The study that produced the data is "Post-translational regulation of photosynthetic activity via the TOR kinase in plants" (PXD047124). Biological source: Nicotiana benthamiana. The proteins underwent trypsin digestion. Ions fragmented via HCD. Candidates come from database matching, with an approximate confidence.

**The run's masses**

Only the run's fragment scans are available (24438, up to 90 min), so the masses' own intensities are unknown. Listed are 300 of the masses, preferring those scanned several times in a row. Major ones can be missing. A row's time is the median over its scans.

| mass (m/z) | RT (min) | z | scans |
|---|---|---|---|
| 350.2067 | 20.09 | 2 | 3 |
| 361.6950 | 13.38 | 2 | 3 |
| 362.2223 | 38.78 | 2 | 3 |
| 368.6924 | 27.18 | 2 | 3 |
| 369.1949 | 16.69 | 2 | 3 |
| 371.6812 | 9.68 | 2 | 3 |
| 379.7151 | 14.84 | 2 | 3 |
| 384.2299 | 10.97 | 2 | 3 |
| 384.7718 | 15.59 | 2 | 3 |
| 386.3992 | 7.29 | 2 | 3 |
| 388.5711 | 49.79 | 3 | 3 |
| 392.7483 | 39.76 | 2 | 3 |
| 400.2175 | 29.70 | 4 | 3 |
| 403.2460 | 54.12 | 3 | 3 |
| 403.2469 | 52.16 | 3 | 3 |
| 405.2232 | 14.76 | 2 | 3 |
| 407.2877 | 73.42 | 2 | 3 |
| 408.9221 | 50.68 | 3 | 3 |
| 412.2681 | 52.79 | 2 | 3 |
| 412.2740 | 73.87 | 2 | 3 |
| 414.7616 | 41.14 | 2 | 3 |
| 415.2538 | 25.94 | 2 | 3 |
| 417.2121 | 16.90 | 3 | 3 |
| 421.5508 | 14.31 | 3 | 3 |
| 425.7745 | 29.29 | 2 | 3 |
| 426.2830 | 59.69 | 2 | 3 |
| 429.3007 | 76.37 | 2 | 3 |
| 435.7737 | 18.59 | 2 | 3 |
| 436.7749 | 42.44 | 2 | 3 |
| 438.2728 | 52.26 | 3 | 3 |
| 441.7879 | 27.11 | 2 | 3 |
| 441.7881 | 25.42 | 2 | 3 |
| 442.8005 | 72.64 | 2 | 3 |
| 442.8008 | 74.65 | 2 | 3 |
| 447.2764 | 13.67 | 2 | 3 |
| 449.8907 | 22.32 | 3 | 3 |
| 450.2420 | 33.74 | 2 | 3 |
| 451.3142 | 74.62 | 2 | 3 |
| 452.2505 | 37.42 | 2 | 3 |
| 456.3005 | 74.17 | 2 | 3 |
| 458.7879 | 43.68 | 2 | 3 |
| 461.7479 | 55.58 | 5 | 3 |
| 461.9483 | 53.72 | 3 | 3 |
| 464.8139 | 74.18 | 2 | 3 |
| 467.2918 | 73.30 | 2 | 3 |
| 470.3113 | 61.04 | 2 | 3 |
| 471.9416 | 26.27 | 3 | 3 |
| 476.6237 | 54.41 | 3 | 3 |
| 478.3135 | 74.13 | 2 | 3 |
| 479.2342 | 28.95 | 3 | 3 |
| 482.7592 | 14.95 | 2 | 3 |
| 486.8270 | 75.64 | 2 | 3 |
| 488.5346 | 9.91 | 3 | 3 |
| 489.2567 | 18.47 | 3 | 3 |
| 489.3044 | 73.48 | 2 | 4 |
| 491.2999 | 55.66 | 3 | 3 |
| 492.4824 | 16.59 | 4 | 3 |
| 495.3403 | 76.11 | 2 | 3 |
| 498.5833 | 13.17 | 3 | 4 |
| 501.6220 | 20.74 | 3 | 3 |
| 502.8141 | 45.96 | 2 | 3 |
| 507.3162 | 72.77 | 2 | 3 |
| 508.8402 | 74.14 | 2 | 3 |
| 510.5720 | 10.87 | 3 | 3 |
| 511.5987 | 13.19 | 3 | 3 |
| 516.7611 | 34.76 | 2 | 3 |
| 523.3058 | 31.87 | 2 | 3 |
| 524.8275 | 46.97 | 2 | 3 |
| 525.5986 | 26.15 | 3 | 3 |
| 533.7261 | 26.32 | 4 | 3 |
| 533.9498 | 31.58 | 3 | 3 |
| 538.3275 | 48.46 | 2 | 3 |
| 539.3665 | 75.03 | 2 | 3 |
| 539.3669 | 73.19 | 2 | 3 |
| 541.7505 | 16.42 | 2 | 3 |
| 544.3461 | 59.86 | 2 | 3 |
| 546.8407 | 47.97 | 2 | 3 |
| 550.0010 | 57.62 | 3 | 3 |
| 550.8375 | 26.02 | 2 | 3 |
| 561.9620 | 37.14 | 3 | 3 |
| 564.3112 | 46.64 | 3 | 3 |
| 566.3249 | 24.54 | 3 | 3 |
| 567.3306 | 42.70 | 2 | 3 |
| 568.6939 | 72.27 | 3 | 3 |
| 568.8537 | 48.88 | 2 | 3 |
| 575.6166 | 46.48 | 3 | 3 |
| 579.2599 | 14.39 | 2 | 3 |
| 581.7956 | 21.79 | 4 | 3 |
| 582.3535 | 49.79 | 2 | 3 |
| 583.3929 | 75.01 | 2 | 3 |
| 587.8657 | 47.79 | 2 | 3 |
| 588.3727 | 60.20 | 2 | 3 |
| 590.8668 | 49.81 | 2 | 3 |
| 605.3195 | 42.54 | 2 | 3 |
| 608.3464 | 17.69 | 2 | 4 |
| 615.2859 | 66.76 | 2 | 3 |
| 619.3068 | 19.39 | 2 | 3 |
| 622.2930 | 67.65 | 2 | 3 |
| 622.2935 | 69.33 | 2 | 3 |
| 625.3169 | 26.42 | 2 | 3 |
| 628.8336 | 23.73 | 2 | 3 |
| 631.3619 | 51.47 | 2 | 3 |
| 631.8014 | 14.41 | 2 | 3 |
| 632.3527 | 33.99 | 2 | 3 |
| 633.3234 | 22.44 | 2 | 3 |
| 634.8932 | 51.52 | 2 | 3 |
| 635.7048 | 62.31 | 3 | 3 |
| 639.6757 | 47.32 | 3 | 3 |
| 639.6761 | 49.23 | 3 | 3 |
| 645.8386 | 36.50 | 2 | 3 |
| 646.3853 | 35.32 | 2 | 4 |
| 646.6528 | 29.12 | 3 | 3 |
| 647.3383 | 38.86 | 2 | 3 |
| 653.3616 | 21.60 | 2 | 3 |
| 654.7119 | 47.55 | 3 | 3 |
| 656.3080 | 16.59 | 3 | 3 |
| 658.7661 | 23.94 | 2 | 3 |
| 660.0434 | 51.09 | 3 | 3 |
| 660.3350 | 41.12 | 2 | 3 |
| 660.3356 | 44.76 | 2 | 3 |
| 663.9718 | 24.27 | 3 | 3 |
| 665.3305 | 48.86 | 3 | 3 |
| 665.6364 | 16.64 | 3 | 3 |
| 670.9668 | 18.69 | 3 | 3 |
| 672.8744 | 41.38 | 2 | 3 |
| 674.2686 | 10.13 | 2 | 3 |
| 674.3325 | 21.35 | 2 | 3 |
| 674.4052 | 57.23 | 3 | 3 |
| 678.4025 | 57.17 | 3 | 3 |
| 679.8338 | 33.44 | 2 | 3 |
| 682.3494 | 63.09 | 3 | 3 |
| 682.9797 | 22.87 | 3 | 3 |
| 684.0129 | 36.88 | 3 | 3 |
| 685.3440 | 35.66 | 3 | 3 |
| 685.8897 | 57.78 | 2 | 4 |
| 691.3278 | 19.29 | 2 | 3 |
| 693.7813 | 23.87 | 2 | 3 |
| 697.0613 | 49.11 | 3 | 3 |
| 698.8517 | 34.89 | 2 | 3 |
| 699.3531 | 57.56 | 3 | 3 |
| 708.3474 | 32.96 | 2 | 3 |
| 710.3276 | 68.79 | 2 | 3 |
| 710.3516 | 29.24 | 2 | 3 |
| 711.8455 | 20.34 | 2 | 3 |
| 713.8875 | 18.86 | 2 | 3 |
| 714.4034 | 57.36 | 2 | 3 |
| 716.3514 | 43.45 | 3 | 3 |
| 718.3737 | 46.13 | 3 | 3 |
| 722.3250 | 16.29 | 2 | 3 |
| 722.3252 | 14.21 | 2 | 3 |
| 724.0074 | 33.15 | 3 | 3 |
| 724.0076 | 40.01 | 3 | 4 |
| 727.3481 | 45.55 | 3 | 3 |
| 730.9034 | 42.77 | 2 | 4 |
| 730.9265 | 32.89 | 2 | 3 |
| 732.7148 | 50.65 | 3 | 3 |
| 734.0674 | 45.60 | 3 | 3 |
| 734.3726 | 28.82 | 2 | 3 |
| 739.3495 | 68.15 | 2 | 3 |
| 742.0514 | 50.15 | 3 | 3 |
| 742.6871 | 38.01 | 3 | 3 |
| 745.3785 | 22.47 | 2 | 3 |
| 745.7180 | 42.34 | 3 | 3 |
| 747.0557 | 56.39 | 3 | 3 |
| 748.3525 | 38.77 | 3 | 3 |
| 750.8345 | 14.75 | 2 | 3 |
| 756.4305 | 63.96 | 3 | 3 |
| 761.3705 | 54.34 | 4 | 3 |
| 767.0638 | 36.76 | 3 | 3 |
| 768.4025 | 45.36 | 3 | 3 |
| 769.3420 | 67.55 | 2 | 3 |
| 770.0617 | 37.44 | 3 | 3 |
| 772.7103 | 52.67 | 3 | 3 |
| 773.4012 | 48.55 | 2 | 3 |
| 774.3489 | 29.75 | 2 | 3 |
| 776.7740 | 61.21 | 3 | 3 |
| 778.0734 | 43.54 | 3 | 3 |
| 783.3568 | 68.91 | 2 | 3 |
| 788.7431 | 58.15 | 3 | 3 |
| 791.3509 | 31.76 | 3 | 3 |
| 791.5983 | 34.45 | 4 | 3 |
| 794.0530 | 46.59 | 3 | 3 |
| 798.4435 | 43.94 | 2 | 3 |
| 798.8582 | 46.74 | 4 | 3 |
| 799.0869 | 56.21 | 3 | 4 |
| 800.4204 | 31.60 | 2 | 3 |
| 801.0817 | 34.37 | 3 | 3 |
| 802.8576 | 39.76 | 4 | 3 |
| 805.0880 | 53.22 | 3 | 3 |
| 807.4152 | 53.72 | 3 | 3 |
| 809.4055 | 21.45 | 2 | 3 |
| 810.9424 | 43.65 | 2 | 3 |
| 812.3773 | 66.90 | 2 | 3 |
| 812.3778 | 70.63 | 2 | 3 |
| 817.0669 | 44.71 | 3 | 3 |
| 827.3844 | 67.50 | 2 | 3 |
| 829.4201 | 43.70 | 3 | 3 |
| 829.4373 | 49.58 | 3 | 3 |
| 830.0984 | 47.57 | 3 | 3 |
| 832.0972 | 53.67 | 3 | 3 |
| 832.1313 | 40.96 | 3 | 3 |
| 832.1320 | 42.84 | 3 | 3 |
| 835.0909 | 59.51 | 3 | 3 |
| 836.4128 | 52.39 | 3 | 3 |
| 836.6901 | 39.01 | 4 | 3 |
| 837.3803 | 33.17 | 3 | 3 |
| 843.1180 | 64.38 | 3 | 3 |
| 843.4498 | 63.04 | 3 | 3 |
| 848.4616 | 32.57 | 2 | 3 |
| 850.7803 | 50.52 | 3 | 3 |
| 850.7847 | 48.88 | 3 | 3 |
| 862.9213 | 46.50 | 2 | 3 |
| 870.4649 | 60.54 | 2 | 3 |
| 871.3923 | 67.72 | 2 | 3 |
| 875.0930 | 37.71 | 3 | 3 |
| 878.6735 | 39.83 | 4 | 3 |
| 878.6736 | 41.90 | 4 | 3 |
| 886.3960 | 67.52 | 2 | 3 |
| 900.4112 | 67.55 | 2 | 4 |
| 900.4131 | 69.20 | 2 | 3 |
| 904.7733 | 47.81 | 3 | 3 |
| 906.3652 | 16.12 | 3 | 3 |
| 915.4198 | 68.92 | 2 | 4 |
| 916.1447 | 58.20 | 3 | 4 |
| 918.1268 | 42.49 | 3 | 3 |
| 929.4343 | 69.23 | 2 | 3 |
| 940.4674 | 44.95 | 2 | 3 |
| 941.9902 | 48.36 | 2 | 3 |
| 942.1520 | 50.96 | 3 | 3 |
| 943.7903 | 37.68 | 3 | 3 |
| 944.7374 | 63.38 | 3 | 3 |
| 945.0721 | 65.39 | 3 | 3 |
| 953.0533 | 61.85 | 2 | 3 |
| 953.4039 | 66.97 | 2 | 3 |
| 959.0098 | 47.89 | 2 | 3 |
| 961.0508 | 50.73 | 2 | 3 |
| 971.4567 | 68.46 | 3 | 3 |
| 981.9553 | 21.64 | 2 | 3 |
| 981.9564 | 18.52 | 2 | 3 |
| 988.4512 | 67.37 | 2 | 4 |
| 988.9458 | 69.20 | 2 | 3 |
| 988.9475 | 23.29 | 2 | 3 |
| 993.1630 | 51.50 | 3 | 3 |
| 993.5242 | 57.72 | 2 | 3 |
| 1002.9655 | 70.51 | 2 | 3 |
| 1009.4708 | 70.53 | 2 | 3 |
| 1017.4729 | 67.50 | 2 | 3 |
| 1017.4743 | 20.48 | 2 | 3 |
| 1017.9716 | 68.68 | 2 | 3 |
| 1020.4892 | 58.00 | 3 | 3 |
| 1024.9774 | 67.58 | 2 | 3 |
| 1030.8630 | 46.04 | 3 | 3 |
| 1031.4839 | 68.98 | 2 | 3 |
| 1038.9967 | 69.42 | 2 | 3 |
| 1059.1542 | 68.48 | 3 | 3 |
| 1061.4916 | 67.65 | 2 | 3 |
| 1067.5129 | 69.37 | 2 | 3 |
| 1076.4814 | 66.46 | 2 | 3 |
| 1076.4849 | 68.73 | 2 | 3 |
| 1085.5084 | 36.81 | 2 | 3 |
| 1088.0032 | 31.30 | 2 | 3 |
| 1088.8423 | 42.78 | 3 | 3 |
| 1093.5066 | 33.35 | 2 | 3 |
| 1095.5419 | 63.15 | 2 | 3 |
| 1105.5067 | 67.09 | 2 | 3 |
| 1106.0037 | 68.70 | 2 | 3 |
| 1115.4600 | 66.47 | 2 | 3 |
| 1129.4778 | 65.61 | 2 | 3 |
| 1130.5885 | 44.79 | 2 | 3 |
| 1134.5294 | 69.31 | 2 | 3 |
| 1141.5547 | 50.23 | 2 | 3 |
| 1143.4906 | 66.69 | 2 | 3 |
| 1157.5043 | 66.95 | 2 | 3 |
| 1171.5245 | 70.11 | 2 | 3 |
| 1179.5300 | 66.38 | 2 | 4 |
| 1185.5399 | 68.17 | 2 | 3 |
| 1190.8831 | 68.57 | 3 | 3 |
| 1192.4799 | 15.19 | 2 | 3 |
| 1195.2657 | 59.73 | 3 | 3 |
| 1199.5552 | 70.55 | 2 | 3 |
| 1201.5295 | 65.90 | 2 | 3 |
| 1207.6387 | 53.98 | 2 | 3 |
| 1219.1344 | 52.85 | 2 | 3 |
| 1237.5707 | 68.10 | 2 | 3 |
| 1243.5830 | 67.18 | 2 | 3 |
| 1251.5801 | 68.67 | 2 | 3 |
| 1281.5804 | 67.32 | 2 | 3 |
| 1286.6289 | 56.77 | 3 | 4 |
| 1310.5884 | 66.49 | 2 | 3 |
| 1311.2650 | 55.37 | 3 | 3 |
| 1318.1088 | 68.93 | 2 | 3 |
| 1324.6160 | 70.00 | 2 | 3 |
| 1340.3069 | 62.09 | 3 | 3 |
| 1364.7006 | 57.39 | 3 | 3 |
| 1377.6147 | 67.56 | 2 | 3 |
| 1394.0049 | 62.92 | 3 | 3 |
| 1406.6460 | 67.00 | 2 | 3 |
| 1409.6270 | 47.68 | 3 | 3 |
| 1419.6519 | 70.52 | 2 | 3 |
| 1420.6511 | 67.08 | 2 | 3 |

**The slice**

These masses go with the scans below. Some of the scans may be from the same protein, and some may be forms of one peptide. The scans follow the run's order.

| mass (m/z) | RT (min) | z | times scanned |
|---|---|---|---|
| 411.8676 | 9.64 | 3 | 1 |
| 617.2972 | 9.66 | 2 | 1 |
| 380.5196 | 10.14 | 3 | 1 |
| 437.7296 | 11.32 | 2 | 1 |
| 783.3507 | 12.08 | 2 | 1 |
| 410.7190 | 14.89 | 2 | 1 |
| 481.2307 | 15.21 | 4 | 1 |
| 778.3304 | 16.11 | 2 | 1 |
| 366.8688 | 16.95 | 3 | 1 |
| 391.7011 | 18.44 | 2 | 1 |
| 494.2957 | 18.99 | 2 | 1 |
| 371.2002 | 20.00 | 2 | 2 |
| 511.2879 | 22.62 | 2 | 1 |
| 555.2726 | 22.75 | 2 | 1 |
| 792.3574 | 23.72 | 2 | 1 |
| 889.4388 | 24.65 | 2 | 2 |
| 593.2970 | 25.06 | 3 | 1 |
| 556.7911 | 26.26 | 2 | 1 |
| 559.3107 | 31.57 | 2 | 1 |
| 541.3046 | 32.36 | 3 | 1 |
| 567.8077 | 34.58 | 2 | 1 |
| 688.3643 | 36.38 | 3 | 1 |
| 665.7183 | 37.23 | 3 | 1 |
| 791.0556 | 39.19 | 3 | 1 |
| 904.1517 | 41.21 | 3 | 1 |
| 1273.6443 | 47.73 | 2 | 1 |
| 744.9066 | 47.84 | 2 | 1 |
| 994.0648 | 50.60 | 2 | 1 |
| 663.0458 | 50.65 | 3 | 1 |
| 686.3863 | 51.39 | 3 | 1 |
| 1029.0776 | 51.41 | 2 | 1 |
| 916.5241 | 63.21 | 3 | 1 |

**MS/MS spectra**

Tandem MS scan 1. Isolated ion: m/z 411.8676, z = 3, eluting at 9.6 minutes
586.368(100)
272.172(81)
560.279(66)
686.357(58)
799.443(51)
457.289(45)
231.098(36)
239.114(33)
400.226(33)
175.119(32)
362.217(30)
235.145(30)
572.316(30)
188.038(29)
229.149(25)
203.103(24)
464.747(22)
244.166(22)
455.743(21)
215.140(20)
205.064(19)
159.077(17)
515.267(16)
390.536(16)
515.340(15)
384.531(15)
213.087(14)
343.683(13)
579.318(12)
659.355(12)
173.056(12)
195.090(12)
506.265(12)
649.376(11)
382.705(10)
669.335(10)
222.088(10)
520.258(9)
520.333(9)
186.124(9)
Peak annotations:
internal DG	173.06
y(1)	175.12
internal GK	186.12
internal TE-CO	203.10
b(2)	205.06
internal TE-H2O	213.09
y(4) 2+	229.15
internal TE	231.10
y(2)	272.17
y(6) 2+	343.68
precursor-CH4SO 3+	390.54
y(7) 2+	400.23
y(8)-H2O 2+	455.74
y(4)	457.29
y(8) 2+	464.75
y(9)-H2O 2+	506.27
y(9) 2+	515.27
y(5)	572.32
y(6)-NH3	669.34
y(6)	686.36
y(7)	799.44
ID: GM[Oxidation]TELNDGKPR
Assignment confidence: high
Next best: none found
Source protein: E1 ubiquitin-activating enzyme (LOC104249942, A0A1U7Z1K3, Nicotiana sylvestris)

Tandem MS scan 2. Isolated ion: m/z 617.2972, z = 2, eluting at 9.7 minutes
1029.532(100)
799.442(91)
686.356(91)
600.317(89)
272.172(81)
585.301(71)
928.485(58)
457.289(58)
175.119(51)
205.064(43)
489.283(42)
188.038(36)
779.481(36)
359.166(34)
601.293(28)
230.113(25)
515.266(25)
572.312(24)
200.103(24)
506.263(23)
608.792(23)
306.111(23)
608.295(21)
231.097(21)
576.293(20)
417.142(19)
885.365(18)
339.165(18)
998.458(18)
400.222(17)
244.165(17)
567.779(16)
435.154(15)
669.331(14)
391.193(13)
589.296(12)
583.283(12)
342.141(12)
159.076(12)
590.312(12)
The same neutral mass as scan 1, at another charge and at about the same time. Shared peaks include scan 1's y(1), y(2), y(4), y(5), y(6), y(7), y(7) 2+ and y(9) 2+.
Peak annotations:
y(1)	175.12
b(2)	205.06
internal TE	231.10
y(2)	272.17
b(3)	306.11
y(7) 2+	400.22
b(4)-H2O	417.14
b(4)	435.15
y(4)	457.29
y(9)-H2O 2+	506.26
y(9) 2+	515.27
y(5)	572.31
precursor-CH4SO 2+	585.30
precursor-H2O 2+	608.30
precursor-NH3 2+	608.79
y(6)-NH3	669.33
y(6)	686.36
y(7)	799.44
y(8)	928.49
y(9)	1029.53
ID: GM[Oxidation]TELNDGKPR
Assignment confidence: high
Next best: none found
Source protein: E1 ubiquitin-activating enzyme (LOC104249942, A0A1U7Z1K3, Nicotiana sylvestris)

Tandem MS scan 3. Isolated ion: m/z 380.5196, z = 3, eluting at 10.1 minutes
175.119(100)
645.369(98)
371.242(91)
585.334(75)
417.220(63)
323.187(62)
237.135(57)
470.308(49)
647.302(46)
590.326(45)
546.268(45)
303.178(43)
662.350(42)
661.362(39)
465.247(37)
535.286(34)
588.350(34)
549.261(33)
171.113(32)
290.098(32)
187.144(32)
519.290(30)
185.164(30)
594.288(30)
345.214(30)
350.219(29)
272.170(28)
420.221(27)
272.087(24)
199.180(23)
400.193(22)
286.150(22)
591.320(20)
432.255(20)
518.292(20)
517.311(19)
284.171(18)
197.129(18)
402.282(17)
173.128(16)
Peak annotations:
y(1)	175.12
b(2)	237.14
y(2)-NH3	286.15
y(2)	303.18
b(3)	350.22
y(3)-NH3	400.19
y(3)	417.22
b(4)	465.25
y(4)	546.27
b(5)	594.29
ID: VHLDEENQR
Assignment confidence: high
Next best: none found
Source protein: a variant or close relative of Phenazine biosynthesis-like domain-containing protein 1 (LOC104242294, A0A1U7XXJ7, Nicotiana sylvestris)

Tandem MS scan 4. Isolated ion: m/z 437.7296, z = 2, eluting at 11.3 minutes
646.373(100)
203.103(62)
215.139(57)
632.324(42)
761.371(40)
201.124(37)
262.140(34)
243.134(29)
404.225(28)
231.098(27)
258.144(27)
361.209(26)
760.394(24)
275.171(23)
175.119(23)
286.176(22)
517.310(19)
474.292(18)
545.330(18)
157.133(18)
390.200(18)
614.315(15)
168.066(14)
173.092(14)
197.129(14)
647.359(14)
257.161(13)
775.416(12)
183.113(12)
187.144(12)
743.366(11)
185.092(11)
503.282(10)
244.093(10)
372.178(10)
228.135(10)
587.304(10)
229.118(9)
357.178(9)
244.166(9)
Peak annotations:
a(2)	215.14
b(2)	243.13
y(2)-H2O	257.16
y(2)-NH3	258.14
y(2)	275.17
internal IDQ	357.18
b(3)	372.18
y(3)	390.20
y(4)	503.28
y(5)-H2O	614.32
y(5)	632.32
y(6)-H2O	743.37
y(6)	761.37
ID: LEEIDQK
Assignment confidence: high
Next best: none found
Source protein: E1 ubiquitin-activating enzyme (LOC104249942, A0A1U7Z1K3, Nicotiana sylvestris)

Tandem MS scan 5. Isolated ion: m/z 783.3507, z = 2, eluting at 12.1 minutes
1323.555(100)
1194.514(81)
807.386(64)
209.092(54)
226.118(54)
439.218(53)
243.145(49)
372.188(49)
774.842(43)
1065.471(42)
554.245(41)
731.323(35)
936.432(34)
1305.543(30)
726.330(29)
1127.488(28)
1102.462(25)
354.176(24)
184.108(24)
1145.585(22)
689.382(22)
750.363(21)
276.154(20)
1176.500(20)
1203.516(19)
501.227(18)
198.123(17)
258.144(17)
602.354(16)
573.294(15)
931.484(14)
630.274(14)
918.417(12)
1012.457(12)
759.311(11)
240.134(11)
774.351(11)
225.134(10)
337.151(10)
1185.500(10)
Peak annotations:
b(2)-H2O	225.13
b(2)-NH3	226.12
b(2)	243.15
y(2)-H2O	258.14
y(2)	276.15
b(3)-H2O	354.18
b(3)	372.19
y(3)	439.22
b(4)	501.23
y(4)	554.25
b(5)	630.27
y(12) 2+	726.33
a(6)	731.32
y(6)	750.36
b(6)	759.31
precursor-H2O 2+	774.35
precursor-NH3 2+	774.84
y(7)	807.39
y(8)-H2O	918.42
y(8)	936.43
b(9)	1012.46
y(9)	1065.47
b(10)	1127.49
y(10)-H2O	1176.50
y(10)	1194.51
y(11)-H2O	1305.54
y(11)	1323.56
ID: NKEEEEGPVDYEK
Assignment confidence: high
Next best: none found
Source protein: Abscisic stress-ripening protein 2 (LOC104229871, A0A1U7WUB5, Nicotiana sylvestris)

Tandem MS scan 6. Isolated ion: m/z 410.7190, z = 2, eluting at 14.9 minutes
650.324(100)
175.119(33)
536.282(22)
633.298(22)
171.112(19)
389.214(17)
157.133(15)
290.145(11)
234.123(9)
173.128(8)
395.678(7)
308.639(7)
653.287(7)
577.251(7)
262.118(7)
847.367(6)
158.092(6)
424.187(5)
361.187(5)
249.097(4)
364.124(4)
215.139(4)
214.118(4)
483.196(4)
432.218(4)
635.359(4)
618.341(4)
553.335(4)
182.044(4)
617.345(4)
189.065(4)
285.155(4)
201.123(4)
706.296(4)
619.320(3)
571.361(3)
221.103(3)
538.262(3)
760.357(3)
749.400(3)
Peak annotations:
y(1)-NH3	158.09
b(2)	171.11
y(1)	175.12
internal VN	214.12
internal NF-CO	234.12
internal NF	262.12
b(3)	285.16
y(2)	290.15
internal VNF	361.19
y(3)	389.21
b(4)	432.22
y(4)	536.28
y(5)-NH3	633.30
y(5)	650.32
ID: AVNFVDR
Assignment confidence: high
Next best: none found
Source protein: Acyl-CoA-binding domain-containing protein 3 isoform X1 (LOC107765587, A0AC58SBG6, Nicotiana tabacum)

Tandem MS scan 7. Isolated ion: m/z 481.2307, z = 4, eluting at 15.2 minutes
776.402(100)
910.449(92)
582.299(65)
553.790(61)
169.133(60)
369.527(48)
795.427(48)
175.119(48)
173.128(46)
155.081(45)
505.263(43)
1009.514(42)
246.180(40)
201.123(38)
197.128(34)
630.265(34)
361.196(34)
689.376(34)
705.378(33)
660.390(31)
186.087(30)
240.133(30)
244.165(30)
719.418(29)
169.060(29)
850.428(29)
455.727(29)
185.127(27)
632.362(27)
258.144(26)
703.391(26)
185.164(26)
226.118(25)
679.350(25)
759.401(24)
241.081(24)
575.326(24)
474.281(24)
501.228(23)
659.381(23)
Relative to scan 5, the neutral mass is about 356.21 Da heavier. The peaks in common include that scan's b(4) and b(5). Shifted by that mass: that scan's y(2) to 632.36 (y(5) here), y(3) to 795.43 (y(6) here), y(4) to 910.45 (y(7) here).
Peak annotations:
b(2)-NH3	226.12
y(2)	246.18
y(9) 3+	369.53
y(7) 2+	455.73
b(4)	501.23
y(8) 2+	505.26
y(9) 2+	553.79
y(10) 2+	582.30
b(5)	630.27
y(5)	632.36
y(6)	795.43
y(7)	910.45
y(8)	1009.51
ID: NKEEEEGPVDYEKEVK
Assignment confidence: high
Next best: none found
Source protein: Abscisic stress-ripening protein 2 (LOC104229871, A0A1U7WUB5, Nicotiana sylvestris)

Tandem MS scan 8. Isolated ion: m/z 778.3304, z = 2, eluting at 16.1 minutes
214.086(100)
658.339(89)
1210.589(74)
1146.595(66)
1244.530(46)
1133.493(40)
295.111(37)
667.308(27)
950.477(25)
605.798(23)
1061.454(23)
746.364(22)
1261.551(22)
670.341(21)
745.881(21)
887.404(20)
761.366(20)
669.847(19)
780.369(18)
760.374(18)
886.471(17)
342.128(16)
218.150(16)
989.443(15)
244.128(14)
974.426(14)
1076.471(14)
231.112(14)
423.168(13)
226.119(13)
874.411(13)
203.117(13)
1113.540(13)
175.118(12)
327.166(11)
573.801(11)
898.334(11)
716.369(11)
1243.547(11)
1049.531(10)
Peak annotations:
y(2)	218.15
b(2)-CH4SO	231.11
b(2)	295.11
internal DPE	342.13
b(3)	423.17
y(6)	658.34
y(8)	874.41
b(8)	898.33
y(9)	989.44
y(10)	1076.47
y(11)	1133.49
y(12)-H2O	1243.55
y(12)-NH3	1244.53
y(12)	1261.55
ID: FM[Oxidation]QGSDTDPEDVAK
Assignment confidence: high
Next best: none found
Source protein: non-specific serine/threonine protein kinase (LOC104250128, A0A1U7YLQ6, Nicotiana sylvestris)

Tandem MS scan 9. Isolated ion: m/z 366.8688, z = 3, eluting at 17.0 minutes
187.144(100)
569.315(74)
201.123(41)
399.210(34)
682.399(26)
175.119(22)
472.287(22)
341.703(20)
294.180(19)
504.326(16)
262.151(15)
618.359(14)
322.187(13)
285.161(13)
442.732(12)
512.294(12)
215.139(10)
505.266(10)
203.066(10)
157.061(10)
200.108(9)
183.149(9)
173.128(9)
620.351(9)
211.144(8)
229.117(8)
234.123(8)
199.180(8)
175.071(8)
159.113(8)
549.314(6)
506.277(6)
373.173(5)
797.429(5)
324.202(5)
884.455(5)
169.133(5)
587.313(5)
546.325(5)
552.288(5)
Peak annotations:
y(1)	175.12
y(3) 2+	200.11
y(5) 2+	285.16
y(3)	399.21
y(4)	512.29
y(5)-NH3	552.29
y(5)	569.32
b(5)	587.31
ID: GRMK[Carbamidomethyl]GISHR
Assignment confidence: low
Next best: [Carbamidomethyl]-GRMKGISHR (very low); GRM[Carbamidomethyl]KGISHR (very low)
Source protein: Large ribosomal subunit protein uL16c (rpl16, Q3C1L8, Nicotiana sylvestris), if the peptide is right

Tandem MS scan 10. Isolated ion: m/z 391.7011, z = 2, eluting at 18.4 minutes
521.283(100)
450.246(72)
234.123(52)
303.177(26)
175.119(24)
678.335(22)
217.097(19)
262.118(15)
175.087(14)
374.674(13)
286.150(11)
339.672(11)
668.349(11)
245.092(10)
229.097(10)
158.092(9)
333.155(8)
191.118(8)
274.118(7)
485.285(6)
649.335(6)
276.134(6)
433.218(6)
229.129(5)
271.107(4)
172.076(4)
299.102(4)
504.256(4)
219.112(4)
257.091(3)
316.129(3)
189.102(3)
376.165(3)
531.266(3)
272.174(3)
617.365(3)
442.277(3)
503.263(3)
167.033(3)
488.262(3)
Peak annotations:
y(1)-NH3	158.09
y(1)	175.12
internal FA-CO	191.12
internal FA	219.11
y(2)-NH3	229.13
a(2)	234.12
b(2)-NH3	245.09
b(2)	262.12
internal AFG	276.13
y(3)-NH3	286.15
y(3)	303.18
b(3)-NH3	316.13
b(3)	333.16
y(4)-NH3	433.22
y(4)	450.25
y(5)-NH3	504.26
y(5)	521.28
y(6)	668.35
ID: NFAFGAR
Assignment confidence: high
Next best: none found
Source protein: E1 ubiquitin-activating enzyme (LOC104249942, A0A1U7Z1K3, Nicotiana sylvestris)

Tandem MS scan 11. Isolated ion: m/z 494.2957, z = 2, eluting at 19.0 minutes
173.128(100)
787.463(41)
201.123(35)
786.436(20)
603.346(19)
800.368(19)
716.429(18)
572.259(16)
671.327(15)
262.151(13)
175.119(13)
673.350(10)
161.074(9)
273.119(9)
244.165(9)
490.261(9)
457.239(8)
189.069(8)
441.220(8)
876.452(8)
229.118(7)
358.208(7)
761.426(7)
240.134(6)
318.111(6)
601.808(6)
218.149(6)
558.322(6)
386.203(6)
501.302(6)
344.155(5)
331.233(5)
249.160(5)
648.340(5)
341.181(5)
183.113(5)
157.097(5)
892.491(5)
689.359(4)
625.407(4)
Peak annotations:
a(2)	173.13
b(2)-H2O	183.11
b(2)	201.12
y(2)	218.15
a(3)	244.17
y(3)	331.23
b(4)-H2O	341.18
internal ASNA	344.16
y(7)	716.43
y(8)	787.46
ID: SLASNALIAK
Assignment confidence: fairly high
Next best: none found
Source protein: Threonine--tRNA ligase, mitochondrial 1 (LOC107831509, A0AC58TJD2, Nicotiana tabacum)
Probable co-eluting peptide: ASNILLDSR [z=2] - y(1) 175.12, y(2) 262.15, b(3) 273.12, b(4) 386.20, y(4) 490.26, y(5) 603.35

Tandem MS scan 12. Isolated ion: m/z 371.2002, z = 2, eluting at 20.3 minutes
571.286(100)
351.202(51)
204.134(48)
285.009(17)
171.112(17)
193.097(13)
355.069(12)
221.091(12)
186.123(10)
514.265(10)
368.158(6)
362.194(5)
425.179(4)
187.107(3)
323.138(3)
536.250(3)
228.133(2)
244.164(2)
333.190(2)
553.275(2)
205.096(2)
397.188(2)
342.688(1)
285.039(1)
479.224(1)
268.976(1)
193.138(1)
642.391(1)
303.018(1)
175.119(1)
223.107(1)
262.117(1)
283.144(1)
Peak annotations:
b(2)	171.11
y(2)-H2O	186.12
y(2)-NH3	187.11
internal GY-CO	193.10
y(2)	204.13
internal FG	205.10
internal GY	221.09
b(3)	228.13
y(3)-H2O	333.19
y(6) 2+	342.69
y(3)	351.20
precursor-H2O 2+	362.19
internal GYF	368.16
internal GYFG	425.18
y(4)	514.27
y(5)	571.29
ID: GLGYFGK
Assignment confidence: high
Next best: none found
Source protein: ATP synthase subunit a, chloroplastic (atpI, Q3C1H1, Nicotiana sylvestris)

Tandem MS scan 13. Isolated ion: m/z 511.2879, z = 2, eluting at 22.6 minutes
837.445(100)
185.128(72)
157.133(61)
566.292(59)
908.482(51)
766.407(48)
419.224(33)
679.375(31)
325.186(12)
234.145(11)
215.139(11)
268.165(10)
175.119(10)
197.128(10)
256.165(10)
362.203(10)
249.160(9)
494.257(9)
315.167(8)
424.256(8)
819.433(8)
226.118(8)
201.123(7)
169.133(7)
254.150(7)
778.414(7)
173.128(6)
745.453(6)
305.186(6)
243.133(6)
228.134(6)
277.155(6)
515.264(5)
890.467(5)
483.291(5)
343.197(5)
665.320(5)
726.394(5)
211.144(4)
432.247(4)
Peak annotations:
a(2)	157.13
internal SL-CO	173.13
b(2)	185.13
internal SL	201.12
y(2)	234.15
b(3)	256.17
b(4)-H2O	325.19
b(4)	343.20
y(4)	362.20
y(5)	419.22
y(6)	566.29
y(7)	679.38
y(8)	766.41
y(9)-H2O	819.43
y(9)	837.45
y(10)-H2O	890.47
y(10)	908.48
ID: LAASLFGGASK
Assignment confidence: high
Next best: none found
Source protein: AP-4 complex subunit epsilon (LOC107776976, A0A1S3YJK6, Nicotiana tabacum)

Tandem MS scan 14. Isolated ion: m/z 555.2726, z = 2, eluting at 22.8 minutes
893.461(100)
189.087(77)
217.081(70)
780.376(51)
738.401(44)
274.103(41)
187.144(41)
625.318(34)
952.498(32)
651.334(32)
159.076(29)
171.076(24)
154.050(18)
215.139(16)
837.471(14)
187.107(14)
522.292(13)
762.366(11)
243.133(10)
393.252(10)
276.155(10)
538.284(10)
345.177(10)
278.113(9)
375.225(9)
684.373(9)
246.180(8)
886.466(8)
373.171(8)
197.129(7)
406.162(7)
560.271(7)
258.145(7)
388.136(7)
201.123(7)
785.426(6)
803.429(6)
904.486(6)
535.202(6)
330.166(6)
Peak annotations:
a(2)	189.09
internal EL-CO	215.14
b(2)	217.08
internal EL	243.13
y(2)	246.18
b(3)	330.17
internal EEE	388.14
y(3)	393.25
internal EEF	406.16
y(4)	522.29
internal EEEF	535.20
y(5)	651.33
y(6)-H2O	762.37
y(6)	780.38
y(7)	893.46
ID: SELEEEFVK
Assignment confidence: high
Next best: none found
Source protein: Acyl-CoA-binding domain-containing protein 3 isoform X1 (LOC107765587, A0AC58SBG6, Nicotiana tabacum)
Probable co-eluting peptide: SADVISYVEK [z=2] - b(2) 159.08, b(3) 274.10, y(2) 276.16, b(4) 373.17, y(3) 375.23, y(4) 538.28, y(5) 625.32, y(6) 738.40, y(7) 837.47, y(8) 952.50

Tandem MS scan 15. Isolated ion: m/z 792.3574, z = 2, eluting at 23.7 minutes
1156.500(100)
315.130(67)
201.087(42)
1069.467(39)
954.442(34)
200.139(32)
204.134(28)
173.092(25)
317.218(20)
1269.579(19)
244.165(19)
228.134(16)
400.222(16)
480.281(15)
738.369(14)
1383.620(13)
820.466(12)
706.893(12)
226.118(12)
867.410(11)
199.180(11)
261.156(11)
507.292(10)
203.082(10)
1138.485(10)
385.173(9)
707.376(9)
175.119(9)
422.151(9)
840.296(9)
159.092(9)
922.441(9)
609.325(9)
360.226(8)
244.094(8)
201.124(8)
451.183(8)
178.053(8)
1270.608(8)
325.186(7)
Peak annotations:
a(2)	173.09
internal NL-CO	200.14
b(2)	201.09
internal LS	201.12
y(2)	204.13
internal NL	228.13
internal EN	244.09
b(3)	315.13
y(3)	317.22
y(4)	480.28
y(5)	609.33
y(6)	738.37
y(7)	867.41
y(8)	954.44
y(9)	1069.47
y(10)-H2O	1138.49
y(10)	1156.50
y(11)	1269.58
y(12)	1383.62
ID: AENLSDSEEEYLGK
Assignment confidence: low
Next best: AENISDSEEEYLGK (low)
Source protein: Uncharacterized membrane protein At3g27390-like (LOC104219596, A0A1U7W2V6, Nicotiana sylvestris)

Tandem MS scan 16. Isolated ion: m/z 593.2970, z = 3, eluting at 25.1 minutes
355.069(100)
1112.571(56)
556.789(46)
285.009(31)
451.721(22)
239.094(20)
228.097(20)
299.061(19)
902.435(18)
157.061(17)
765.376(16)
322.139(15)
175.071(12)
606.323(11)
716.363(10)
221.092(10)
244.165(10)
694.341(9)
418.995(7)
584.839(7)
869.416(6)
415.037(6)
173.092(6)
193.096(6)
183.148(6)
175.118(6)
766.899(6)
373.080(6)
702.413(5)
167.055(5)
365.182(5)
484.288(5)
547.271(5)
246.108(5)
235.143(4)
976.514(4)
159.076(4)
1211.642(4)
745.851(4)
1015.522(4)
Peak annotations:
b(2)-H2O	157.06
internal SA	159.08
internal AT	173.09
b(2)	175.07
internal GY-CO	193.10
internal GY	221.09
b(3)-H2O	228.10
y(2)	244.17
b(3)	246.11
internal TGY	322.14
y(8) 2+	451.72
y(5)	547.27
y(10) 2+	556.79
y(11) 2+	606.32
y(6)	694.34
y(13) 2+	716.36
y(7)	765.38
y(8)	902.44
y(9)	1015.52
y(10)	1112.57
y(11)	1211.64
ID: SSATGYVPIHAFSESPK
Assignment confidence: medium
Next best: none found

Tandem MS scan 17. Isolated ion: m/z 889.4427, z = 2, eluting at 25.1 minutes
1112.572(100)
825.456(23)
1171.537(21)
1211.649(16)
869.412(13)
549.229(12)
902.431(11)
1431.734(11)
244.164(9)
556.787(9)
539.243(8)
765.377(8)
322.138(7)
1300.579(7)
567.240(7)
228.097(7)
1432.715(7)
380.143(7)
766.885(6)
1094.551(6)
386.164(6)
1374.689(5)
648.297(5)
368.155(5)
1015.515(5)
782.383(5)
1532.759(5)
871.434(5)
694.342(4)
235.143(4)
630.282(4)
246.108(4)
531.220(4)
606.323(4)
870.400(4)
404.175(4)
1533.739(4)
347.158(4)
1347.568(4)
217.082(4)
Peak annotations:
internal SE	217.08
b(3)-H2O	228.10
y(2)	244.16
b(3)	246.11
internal TGY	322.14
b(4)	347.16
b(5)-H2O	386.16
b(5)	404.18
a(6)	539.24
b(6)-H2O	549.23
y(10) 2+	556.79
b(6)	567.24
y(11) 2+	606.32
b(7)-H2O	648.30
y(6)	694.34
y(7)	765.38
y(14) 2+	766.89
y(8)	902.43
y(9)	1015.52
y(10)-H2O	1094.55
y(10)	1112.57
y(11)	1211.65
y(12)	1374.69
y(13)	1431.73
y(14)	1532.76
ID: SSATGYVPIHAFSESPK
Assignment confidence: medium
Next best: none found

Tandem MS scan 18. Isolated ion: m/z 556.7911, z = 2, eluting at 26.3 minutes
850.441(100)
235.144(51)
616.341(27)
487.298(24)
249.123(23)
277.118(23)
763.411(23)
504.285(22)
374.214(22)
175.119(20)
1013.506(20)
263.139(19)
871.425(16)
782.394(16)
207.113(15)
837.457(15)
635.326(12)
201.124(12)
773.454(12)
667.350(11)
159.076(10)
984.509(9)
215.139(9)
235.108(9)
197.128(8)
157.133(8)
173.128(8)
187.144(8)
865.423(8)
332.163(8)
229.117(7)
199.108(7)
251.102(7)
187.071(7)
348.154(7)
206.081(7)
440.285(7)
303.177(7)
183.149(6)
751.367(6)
Peak annotations:
y(1)	175.12
internal SF-CO	207.11
internal SF	235.11
a(2)	235.14
internal FE-CO	249.12
internal YS	251.10
b(2)	263.14
internal FE	277.12
y(3)	303.18
b(3)-H2O	332.16
y(4)	374.21
y(5)	487.30
y(6)	616.34
y(7)	763.41
y(8)	850.44
y(9)	1013.51
ID: VYSFEIAAGR
Assignment confidence: high
Next best: none found
Source protein: AP-4 complex subunit epsilon (LOC107776976, A0A1S3YJK6, Nicotiana tabacum)

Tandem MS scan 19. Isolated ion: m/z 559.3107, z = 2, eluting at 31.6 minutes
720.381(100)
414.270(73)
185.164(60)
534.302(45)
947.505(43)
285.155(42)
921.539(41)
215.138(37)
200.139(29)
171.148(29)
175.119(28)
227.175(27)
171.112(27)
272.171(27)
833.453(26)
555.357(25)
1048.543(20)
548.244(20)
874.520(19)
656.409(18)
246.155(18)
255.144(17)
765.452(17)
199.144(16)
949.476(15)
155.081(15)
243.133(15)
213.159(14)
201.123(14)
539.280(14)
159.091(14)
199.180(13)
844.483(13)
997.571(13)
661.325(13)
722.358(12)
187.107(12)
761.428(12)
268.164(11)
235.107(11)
Peak annotations:
imm. W	159.09
b(2)	171.11
y(1)	175.12
y(2)-NH3	255.14
y(2)	272.17
b(3)	285.16
y(4)	534.30
y(5)	720.38
y(7)	947.51
ID: AVNIWYVPR
Assignment confidence: high
Next best: none found
Source protein: HVA22-like protein (LOC104221231, A0A1U7VRN0, Nicotiana sylvestris)

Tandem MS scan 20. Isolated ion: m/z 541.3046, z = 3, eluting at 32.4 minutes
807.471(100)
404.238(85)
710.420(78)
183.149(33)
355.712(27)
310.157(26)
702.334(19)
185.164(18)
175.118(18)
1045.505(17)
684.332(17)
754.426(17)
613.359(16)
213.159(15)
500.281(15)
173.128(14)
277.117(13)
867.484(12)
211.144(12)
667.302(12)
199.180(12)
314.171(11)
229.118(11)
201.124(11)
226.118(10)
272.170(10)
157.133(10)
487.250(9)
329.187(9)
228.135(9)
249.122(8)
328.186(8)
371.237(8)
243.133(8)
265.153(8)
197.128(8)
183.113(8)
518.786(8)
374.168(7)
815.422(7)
Peak annotations:
internal LS-CO	173.13
y(1)	175.12
internal LS-H2O	183.11
internal LP-CO	183.15
internal VP	197.13
internal LS	201.12
internal LP	211.14
internal NL	228.14
internal EV	229.12
internal LE	243.13
y(2)	272.17
y(6) 2+	355.71
y(3)	371.24
b(4)	374.17
y(7) 2+	404.24
b(5)	487.25
y(4)	500.28
y(5)	613.36
b(7)-H2O	684.33
b(7)	702.33
y(6)	710.42
y(7)	807.47
b(8)	815.42
ID: TTGNLSQLPPLEVPR
Assignment confidence: high
Next best: none found
Source protein: Harpin binding protein 1 (HBP1, E0X584, Nicotiana benthamiana)

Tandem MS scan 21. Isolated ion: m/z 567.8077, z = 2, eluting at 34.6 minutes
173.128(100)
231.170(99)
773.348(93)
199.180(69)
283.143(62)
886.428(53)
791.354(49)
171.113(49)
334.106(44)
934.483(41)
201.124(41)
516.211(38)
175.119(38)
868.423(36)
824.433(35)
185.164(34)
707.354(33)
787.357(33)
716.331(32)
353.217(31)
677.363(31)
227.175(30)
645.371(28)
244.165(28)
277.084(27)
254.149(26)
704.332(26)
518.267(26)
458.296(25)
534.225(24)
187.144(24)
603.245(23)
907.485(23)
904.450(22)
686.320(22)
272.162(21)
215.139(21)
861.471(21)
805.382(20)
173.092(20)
Peak annotations:
b(2)	171.11
y(2)	231.17
a(3)	244.17
b(3)-H2O	254.15
b(3)	272.16
internal M[Oxidation]EG	334.11
b(4)-H2O	353.22
b(5)	518.27
b(7)-H2O	686.32
b(7)	704.33
b(8)-H2O	773.35
b(8)	791.35
b(9)-H2O	886.43
b(9)	904.45
ID: AVTVM[Oxidation]EGSLLV
Assignment confidence: high
Next best: none found
Source protein: Phenazine biosynthesis-like domain-containing protein 1 (LOC104242294, A0A1U7XXJ7, Nicotiana sylvestris)

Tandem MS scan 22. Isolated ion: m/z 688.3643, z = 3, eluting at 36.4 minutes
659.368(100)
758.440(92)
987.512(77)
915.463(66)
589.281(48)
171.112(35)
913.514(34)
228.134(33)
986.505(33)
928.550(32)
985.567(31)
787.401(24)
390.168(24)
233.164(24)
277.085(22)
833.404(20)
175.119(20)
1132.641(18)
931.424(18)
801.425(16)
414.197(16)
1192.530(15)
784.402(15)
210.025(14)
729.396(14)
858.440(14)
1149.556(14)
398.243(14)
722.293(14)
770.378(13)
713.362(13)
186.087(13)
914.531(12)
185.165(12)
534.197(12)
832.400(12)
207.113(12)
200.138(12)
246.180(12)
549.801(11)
Peak annotations:
b(2)	171.11
internal GQ	186.09
internal LN-CO	200.14
internal LN	228.13
y(2)	246.18
b(4)	398.24
internal VGQE	414.20
y(6)	659.37
b(7)	713.36
y(7)	758.44
b(8)	784.40
y(9)	928.55
b(9)	931.42
y(10)	985.57
y(19)-H2O 2+	987.51
y(11)	1132.64
b(12)	1192.53
ID: AVLNPM[Oxidation]AAM[Oxidation]FGGIVGQEVVK
Assignment confidence: fairly high
Next best: none found
Source protein: E1 ubiquitin-activating enzyme (LOC104249942, A0A1U7Z1K3, Nicotiana sylvestris)

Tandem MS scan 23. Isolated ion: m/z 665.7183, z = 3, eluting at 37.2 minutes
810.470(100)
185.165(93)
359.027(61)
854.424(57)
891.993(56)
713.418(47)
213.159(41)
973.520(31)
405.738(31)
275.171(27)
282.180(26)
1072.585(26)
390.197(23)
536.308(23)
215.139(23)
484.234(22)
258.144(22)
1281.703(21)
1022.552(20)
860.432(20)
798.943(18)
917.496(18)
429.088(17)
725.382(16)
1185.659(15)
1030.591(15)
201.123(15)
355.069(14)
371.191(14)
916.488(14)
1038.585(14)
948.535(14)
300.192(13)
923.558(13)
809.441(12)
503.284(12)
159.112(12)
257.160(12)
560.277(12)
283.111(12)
Peak annotations:
a(2)	185.17
internal LS	201.12
b(2)	213.16
internal TI	215.14
y(2)-H2O	257.16
y(2)-NH3	258.14
y(2)	275.17
b(3)-H2O	282.18
b(3)	300.19
y(3)	390.20
y(7) 2+	405.74
y(4)	503.28
internal PPLID	536.31
y(6)	713.42
y(14) 2+	798.94
y(7)	810.47
y(16) 2+	891.99
y(8)	923.56
y(17) 2+	948.54
y(9)	1038.59
b(10)	1072.59
y(11)	1281.70
ID: VLSVTTIDKDLPPLIDQK
Assignment confidence: high
Next best: none found
Source protein: Hexosyltransferase (LOC104247063, A0A1U7YH90, Nicotiana sylvestris)

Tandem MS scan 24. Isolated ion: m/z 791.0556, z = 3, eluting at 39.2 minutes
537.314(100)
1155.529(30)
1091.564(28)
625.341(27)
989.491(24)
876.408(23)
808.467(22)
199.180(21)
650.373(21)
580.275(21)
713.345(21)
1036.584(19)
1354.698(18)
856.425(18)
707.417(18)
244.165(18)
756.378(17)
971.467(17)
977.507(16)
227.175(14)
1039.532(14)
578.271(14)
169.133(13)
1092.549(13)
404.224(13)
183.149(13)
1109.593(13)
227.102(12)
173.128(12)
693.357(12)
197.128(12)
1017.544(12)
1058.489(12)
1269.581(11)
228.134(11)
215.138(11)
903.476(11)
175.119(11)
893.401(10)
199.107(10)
Peak annotations:
b(2)	199.11
y(10) 2+	578.27
y(5)	580.28
y(6)	693.36
b(7)	713.35
y(7)	856.43
b(8)	876.41
b(9)	989.49
y(9)	1058.49
y(10)	1155.53
y(11)	1269.58
ID: TPTEVNAYLINPSDYISAM[Oxidation]QK
Assignment confidence: high
Next best: none found
Source protein: E1 ubiquitin-activating enzyme (LOC104249942, A0A1U7Z1K3, Nicotiana sylvestris)

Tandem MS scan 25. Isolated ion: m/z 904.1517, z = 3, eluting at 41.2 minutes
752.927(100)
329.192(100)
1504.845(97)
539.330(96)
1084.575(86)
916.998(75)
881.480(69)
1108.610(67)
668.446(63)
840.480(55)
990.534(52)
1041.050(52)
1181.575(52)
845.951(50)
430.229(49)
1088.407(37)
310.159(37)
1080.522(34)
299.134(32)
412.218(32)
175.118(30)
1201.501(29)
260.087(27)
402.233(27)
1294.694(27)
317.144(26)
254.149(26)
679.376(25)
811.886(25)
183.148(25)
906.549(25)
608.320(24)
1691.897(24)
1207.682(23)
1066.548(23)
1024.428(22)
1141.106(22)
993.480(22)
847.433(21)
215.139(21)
Peak annotations:
y(1)	175.12
b(2)	215.14
b(3)-H2O	254.15
internal TGSA	317.14
a(5)	402.23
b(5)-H2O	412.22
b(5)	430.23
y(6)	668.45
y(14) 2+	752.93
y(16) 2+	845.95
y(17) 2+	881.48
y(8)	906.55
y(18) 2+	917.00
y(19) 2+	990.53
y(20) 2+	1041.05
y(21) 2+	1084.58
y(10)	1108.61
y(22) 2+	1141.11
y(11)	1207.68
y(12)	1294.69
y(14)	1504.85
ID: ITGSALSTFAAGEPLSVSDHTPAVLLR
Assignment confidence: high
Next best: none found
Source protein: Uncharacterized protein LOC104242706 (LOC104242706, A0A1U7XVQ2, Nicotiana sylvestris)

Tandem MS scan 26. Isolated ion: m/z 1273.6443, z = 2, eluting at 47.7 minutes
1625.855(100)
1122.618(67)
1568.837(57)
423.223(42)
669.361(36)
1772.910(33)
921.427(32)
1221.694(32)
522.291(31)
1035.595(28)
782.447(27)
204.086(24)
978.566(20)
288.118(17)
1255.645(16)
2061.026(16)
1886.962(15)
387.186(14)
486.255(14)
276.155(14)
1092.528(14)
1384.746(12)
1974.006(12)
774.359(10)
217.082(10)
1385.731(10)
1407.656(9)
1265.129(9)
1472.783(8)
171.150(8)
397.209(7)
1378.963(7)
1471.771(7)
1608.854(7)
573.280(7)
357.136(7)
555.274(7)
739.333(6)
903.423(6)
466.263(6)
Peak annotations:
a(2)	171.15
internal SE	217.08
y(2)	276.16
internal SEA	288.12
internal VSEA	387.19
b(4)-H2O	397.21
y(3)	423.22
b(5)	486.26
y(4)	522.29
b(6)-H2O	555.27
b(6)	573.28
y(5)	669.36
b(8)	774.36
y(6)	782.45
b(9)-H2O	903.42
b(9)	921.43
y(8)	978.57
y(9)	1035.60
y(10)	1122.62
y(11)	1221.69
precursor-NH3 2+	1265.13
y(12)	1384.75
b(14)-NH3	1407.66
y(13)	1471.77
y(13) 13C	1472.78
y(14)	1568.84
y(15)	1625.86
y(16)	1772.91
y(17)	1886.96
y(18)	1974.01
y(19)	2061.03
ID: VVSEASSNFGPSYVSGPVLFVFEK
Assignment confidence: high
Next best: none found
Source protein: Putative plasma membrane-associated cation-binding protein 1 (A0A286RNF4, Nicotiana benthamiana)

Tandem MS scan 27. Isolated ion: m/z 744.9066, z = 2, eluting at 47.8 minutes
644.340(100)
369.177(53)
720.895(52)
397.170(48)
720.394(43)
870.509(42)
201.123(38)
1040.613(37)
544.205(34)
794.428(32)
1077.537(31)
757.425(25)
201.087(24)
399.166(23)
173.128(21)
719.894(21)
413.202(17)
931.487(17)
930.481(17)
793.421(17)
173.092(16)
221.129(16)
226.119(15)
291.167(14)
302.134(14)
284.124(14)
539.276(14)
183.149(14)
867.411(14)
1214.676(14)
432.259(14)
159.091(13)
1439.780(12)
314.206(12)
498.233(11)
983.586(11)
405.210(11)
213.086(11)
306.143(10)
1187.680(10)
Peak annotations:
imm. W	159.09
a(2)	173.09
b(2)	201.09
b(3)-H2O	284.12
b(3)	302.13
internal TFG	306.14
internal PDW	399.17
y(3)	432.26
internal PDWV	498.23
y(5)	644.34
y(6)	757.43
y(7)	870.51
y(8)	983.59
y(9)	1040.61
y(10)	1187.68
ID: AETFGILIPDWVK
Assignment confidence: high
Next best: none found
Source protein: E1 ubiquitin-activating enzyme (LOC104249942, A0A1U7Z1K3, Nicotiana sylvestris)

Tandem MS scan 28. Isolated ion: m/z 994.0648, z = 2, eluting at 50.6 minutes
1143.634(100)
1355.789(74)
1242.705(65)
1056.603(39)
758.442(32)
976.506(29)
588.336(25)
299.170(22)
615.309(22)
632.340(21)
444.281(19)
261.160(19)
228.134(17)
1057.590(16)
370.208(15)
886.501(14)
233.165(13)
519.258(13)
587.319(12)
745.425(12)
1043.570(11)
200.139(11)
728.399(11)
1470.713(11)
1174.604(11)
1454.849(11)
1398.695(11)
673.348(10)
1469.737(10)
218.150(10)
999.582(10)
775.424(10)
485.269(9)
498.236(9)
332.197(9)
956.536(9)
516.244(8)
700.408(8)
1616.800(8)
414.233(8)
Peak annotations:
y(2)-H2O	200.14
y(2)	218.15
internal GLG	228.13
a(2)	233.17
b(2)	261.16
internal GLQ	299.17
b(3)	332.20
internal SNVL	414.23
b(5)-NH3	516.24
y(6)	588.34
b(6)-NH3	615.31
b(6)	632.34
b(7)-NH3	728.40
b(7)	745.43
y(8)	758.44
y(9)	886.50
y(10)	999.58
y(11)	1056.60
y(12)	1143.63
y(13)	1242.71
y(14)	1355.79
y(15)	1454.85
ID: LFASNVLVSGLQGLGAEIAK
Assignment confidence: high
Next best: none found
Source protein: E1 ubiquitin-activating enzyme (LOC104249942, A0A1U7Z1K3, Nicotiana sylvestris)

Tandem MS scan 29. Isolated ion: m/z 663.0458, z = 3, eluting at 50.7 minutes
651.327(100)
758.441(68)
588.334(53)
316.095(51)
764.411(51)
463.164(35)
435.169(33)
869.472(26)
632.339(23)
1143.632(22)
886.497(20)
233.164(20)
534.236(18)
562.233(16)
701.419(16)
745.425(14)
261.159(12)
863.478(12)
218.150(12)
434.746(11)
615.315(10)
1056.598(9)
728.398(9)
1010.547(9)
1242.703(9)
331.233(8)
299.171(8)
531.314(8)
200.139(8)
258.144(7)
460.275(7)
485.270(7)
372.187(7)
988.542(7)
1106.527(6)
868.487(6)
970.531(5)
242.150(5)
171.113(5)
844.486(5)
Same neutral mass as scan 28, at another charge and at about the same time. Recurring here: scan 28's b(7), y(2), y(6), y(8), y(9), y(11), y(12) and y(13).
Peak annotations:
internal GL	171.11
y(2)-H2O	200.14
y(2)	218.15
a(2)	233.16
internal LQ	242.15
internal SGL	258.14
b(2)	261.16
internal GLQ	299.17
y(3)	331.23
internal ASNV	372.19
y(9)-H2O 2+	434.75
y(4)	460.28
y(5)	531.31
y(6)	588.33
b(6)-NH3	615.32
b(6)	632.34
y(7)	701.42
b(7)-NH3	728.40
b(7)	745.43
y(8)	758.44
b(8)	844.49
y(9)-H2O	868.49
y(9)-NH3	869.47
y(9)	886.50
b(10)-H2O	970.53
b(10)	988.54
y(11)	1056.60
y(12)	1143.63
y(13)	1242.70
ID: LFASNVLVSGLQGLGAEIAK
Assignment confidence: high
Next best: none found
Source protein: E1 ubiquitin-activating enzyme (LOC104249942, A0A1U7Z1K3, Nicotiana sylvestris)

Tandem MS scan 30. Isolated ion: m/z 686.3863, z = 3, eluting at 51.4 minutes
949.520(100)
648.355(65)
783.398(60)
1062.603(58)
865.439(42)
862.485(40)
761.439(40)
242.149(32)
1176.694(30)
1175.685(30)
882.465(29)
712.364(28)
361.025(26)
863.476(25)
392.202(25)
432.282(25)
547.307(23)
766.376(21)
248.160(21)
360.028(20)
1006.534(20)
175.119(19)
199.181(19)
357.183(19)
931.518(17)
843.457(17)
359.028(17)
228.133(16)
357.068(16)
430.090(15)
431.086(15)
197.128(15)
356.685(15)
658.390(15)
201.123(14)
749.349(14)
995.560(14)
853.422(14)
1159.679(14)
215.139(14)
Peak annotations:
internal TL-H2O	197.13
internal IS	201.12
internal TL	215.14
internal LN	228.13
b(2)	242.15
y(2)	248.16
y(4)	432.28
y(5)	547.31
y(6)	648.36
b(6)	712.36
y(7)	761.44
b(7)-NH3	766.38
b(7)	783.40
y(8)	862.49
b(8)-NH3	865.44
b(8)	882.47
y(9)	949.52
b(9)	995.56
y(10)	1062.60
y(11)	1175.69
y(11) 13C	1176.69
ID: LQELNNAVIISTLTDALTK
Assignment confidence: high
Next best: none found
Source protein: E1 ubiquitin-activating enzyme (LOC104249942, A0A1U7Z1K3, Nicotiana sylvestris)

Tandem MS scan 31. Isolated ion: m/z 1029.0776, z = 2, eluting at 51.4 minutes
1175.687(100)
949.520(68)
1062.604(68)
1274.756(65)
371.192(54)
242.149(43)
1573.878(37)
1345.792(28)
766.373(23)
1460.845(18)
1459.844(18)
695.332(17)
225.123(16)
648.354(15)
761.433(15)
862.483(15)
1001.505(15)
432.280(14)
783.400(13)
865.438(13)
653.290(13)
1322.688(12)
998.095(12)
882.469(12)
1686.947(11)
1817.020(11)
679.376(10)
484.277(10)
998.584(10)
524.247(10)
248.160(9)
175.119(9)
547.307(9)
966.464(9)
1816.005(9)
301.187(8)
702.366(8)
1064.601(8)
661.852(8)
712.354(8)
The same neutral mass as scan 30, at another charge and at about the same time. The peaks in common include that scan's y(4), y(5), y(6), y(7), y(8), y(9), y(10) and y(11).
Peak annotations:
b(2)-NH3	225.12
b(2)	242.15
y(2)	248.16
b(3)	371.19
y(4)	432.28
b(4)	484.28
y(5)	547.31
y(6)	648.35
b(6)-NH3	695.33
b(6)	712.35
y(7)	761.43
b(7)-NH3	766.37
b(7)	783.40
y(8)	862.48
b(8)-NH3	865.44
b(8)	882.47
y(9)	949.52
y(10)	1062.60
y(11)	1175.69
y(12)	1274.76
y(13)	1345.79
y(14)	1459.84
y(14) 13C	1460.85
y(15)	1573.88
y(16)	1686.95
y(17)	1816.01
y(17) 13C	1817.02
ID: LQELNNAVIISTLTDALTK
Assignment confidence: high
Next best: none found
Source protein: E1 ubiquitin-activating enzyme (LOC104249942, A0A1U7Z1K3, Nicotiana sylvestris)

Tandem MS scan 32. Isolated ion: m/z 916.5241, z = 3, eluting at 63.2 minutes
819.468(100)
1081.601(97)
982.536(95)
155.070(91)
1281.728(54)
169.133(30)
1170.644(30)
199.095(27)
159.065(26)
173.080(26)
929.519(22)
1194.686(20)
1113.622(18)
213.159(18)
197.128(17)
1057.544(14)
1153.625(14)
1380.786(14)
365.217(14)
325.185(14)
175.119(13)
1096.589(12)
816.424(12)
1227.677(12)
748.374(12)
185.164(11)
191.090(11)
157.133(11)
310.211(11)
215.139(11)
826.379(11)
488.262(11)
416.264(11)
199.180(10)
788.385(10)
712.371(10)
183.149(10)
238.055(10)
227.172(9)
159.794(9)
Peak annotations:
internal PV-CO	169.13
y(1)	175.12
a(2)	185.16
internal PV	197.13
b(2)	213.16
internal AGPV	325.19
b(7)	816.42
y(7)	819.47
b(8)	929.52
y(8)	982.54
y(9)	1081.60
b(10)-NH3	1096.59
b(10)	1113.62
b(11)-NH3	1153.63
b(11)	1170.64
y(10)	1194.69
y(11)	1281.73
y(12)	1380.79
ID: VILNNFDILAGPVVSLVYPLYASIR at M+1
Assignment confidence: high
Next best: none found
Source protein: HVA22-like protein (LOC104221231, A0A1U7VRN0, Nicotiana sylvestris)

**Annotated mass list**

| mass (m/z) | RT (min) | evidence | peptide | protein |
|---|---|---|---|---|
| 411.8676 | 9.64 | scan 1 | GM[Oxidation]TELNDGKPR | E1 ubiquitin-activating enzyme (A0A1U7Z1K3) |
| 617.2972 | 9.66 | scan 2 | GM[Oxidation]TELNDGKPR | E1 ubiquitin-activating enzyme (A0A1U7Z1K3) |
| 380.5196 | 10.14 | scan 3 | VHLDEENQR | a variant or close relative of Phenazine biosynthesis-like domain-containing protein 1 (A0A1U7XXJ7) |
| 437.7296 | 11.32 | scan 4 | LEEIDQK | E1 ubiquitin-activating enzyme (A0A1U7Z1K3) |
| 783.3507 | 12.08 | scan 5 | NKEEEEGPVDYEK | Abscisic stress-ripening protein 2 (A0A1U7WUB5) |
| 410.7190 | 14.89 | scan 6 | AVNFVDR | Acyl-CoA-binding domain-containing protein 3 isoform X1 (A0AC58SBG6) |
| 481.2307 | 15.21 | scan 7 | NKEEEEGPVDYEKEVK | Abscisic stress-ripening protein 2 (A0A1U7WUB5) |
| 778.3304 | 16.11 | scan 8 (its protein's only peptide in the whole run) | FM[Oxidation]QGSDTDPEDVAK | non-specific serine/threonine protein kinase (A0A1U7YLQ6) (rests on one peptide) |
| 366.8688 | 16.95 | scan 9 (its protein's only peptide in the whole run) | GRMK[Carbamidomethyl]GISHR (only a guess) | rpl16, if the peptide is right (rests on one peptide) |
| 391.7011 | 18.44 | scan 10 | NFAFGAR | E1 ubiquitin-activating enzyme (A0A1U7Z1K3) |
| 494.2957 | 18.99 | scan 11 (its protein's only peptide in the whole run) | SLASNALIAK | Threonine--tRNA ligase, mitochondrial 1 (A0AC58TJD2) (rests on one peptide) |
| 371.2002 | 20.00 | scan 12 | GLGYFGK | atpI |
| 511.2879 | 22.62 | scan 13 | LAASLFGGASK | AP-4 complex subunit epsilon (A0A1S3YJK6) |
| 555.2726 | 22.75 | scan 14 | SELEEEFVK | Acyl-CoA-binding domain-containing protein 3 isoform X1 (A0AC58SBG6) |
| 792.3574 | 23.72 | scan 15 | AENLSDSEEEYLGK (I or L uncertain) | Uncharacterized membrane protein At3g27390-like (A0A1U7W2V6) |
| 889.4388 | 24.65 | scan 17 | SSATGYVPIHAFSESPK (uncertain) | - |
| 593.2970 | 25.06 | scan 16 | SSATGYVPIHAFSESPK (uncertain) | - |
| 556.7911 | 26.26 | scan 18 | VYSFEIAAGR | AP-4 complex subunit epsilon (A0A1S3YJK6) |
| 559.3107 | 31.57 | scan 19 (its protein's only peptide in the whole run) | AVNIWYVPR | HVA22-like protein (A0A1U7VRN0) (rests on one peptide) |
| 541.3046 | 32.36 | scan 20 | TTGNLSQLPPLEVPR | HBP1 |
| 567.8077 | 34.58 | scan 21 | AVTVM[Oxidation]EGSLLV | Phenazine biosynthesis-like domain-containing protein 1 (A0A1U7XXJ7) |
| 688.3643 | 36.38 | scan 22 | AVLNPM[Oxidation]AAM[Oxidation]FGGIVGQEVVK | E1 ubiquitin-activating enzyme (A0A1U7Z1K3) |
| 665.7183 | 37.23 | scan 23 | VLSVTTIDKDLPPLIDQK | Hexosyltransferase (A0A1U7YH90) |
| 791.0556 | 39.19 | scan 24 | TPTEVNAYLINPSDYISAM[Oxidation]QK | E1 ubiquitin-activating enzyme (A0A1U7Z1K3) |
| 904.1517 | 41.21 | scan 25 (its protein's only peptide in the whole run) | ITGSALSTFAAGEPLSVSDHTPAVLLR | Uncharacterized protein LOC104242706 (A0A1U7XVQ2) (rests on one peptide) |
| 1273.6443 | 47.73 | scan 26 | VVSEASSNFGPSYVSGPVLFVFEK | Putative plasma membrane-associated cation-binding protein 1 (A0A286RNF4) |
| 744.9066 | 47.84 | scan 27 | AETFGILIPDWVK | E1 ubiquitin-activating enzyme (A0A1U7Z1K3) |
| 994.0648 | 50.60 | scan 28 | LFASNVLVSGLQGLGAEIAK | E1 ubiquitin-activating enzyme (A0A1U7Z1K3) |
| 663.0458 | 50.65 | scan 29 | LFASNVLVSGLQGLGAEIAK | E1 ubiquitin-activating enzyme (A0A1U7Z1K3) |
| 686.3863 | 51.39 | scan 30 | LQELNNAVIISTLTDALTK | E1 ubiquitin-activating enzyme (A0A1U7Z1K3) |
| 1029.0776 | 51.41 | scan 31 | LQELNNAVIISTLTDALTK | E1 ubiquitin-activating enzyme (A0A1U7Z1K3) |
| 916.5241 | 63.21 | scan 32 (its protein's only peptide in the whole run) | VILNNFDILAGPVVSLVYPLYASIR at M+1 | HVA22-like protein (A0A1U7VRN0) (rests on one peptide) |

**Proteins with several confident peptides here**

- Scans 1, 2, 4, 10, 22, 24, 27, 28, 29, 30 and 31: 8 peptides of E1 ubiquitin-activating enzyme (LOC104249942, A0A1U7Z1K3, Nicotiana sylvestris). These scans cover residues 93-112, 158-176, 280-290, 401-407, 411-437, 683-703 and 798-810 of its 1080 residues.
- Scans 3 and 21: 2 peptides of Phenazine biosynthesis-like domain-containing protein 1 (LOC104242294, A0A1U7XXJ7, Nicotiana sylvestris) or of its close relatives.
- Scans 5 and 7: 2 peptides of Abscisic stress-ripening protein 2 (LOC104229871, A0A1U7WUB5, Nicotiana sylvestris). These scans cover residues 14-29 of its 110 residues.
- Scans 6 and 14: 2 peptides of Acyl-CoA-binding domain-containing protein 3 isoform X1 (LOC107765587, A0AC58SBG6, Nicotiana tabacum). These scans cover residues 155-170 of its 316 residues.
- Scans 13 and 18: 2 peptides of AP-4 complex subunit epsilon (LOC107776976, A0A1S3YJK6, Nicotiana tabacum). These scans cover residues 545-554 and 786-796 of its 972 residues.
- Scans 19 and 32: 2 peptides of HVA22-like protein (LOC104221231, A0A1U7VRN0, Nicotiana sylvestris). These scans cover residues 13-37 and 113-121 of its 175 residues.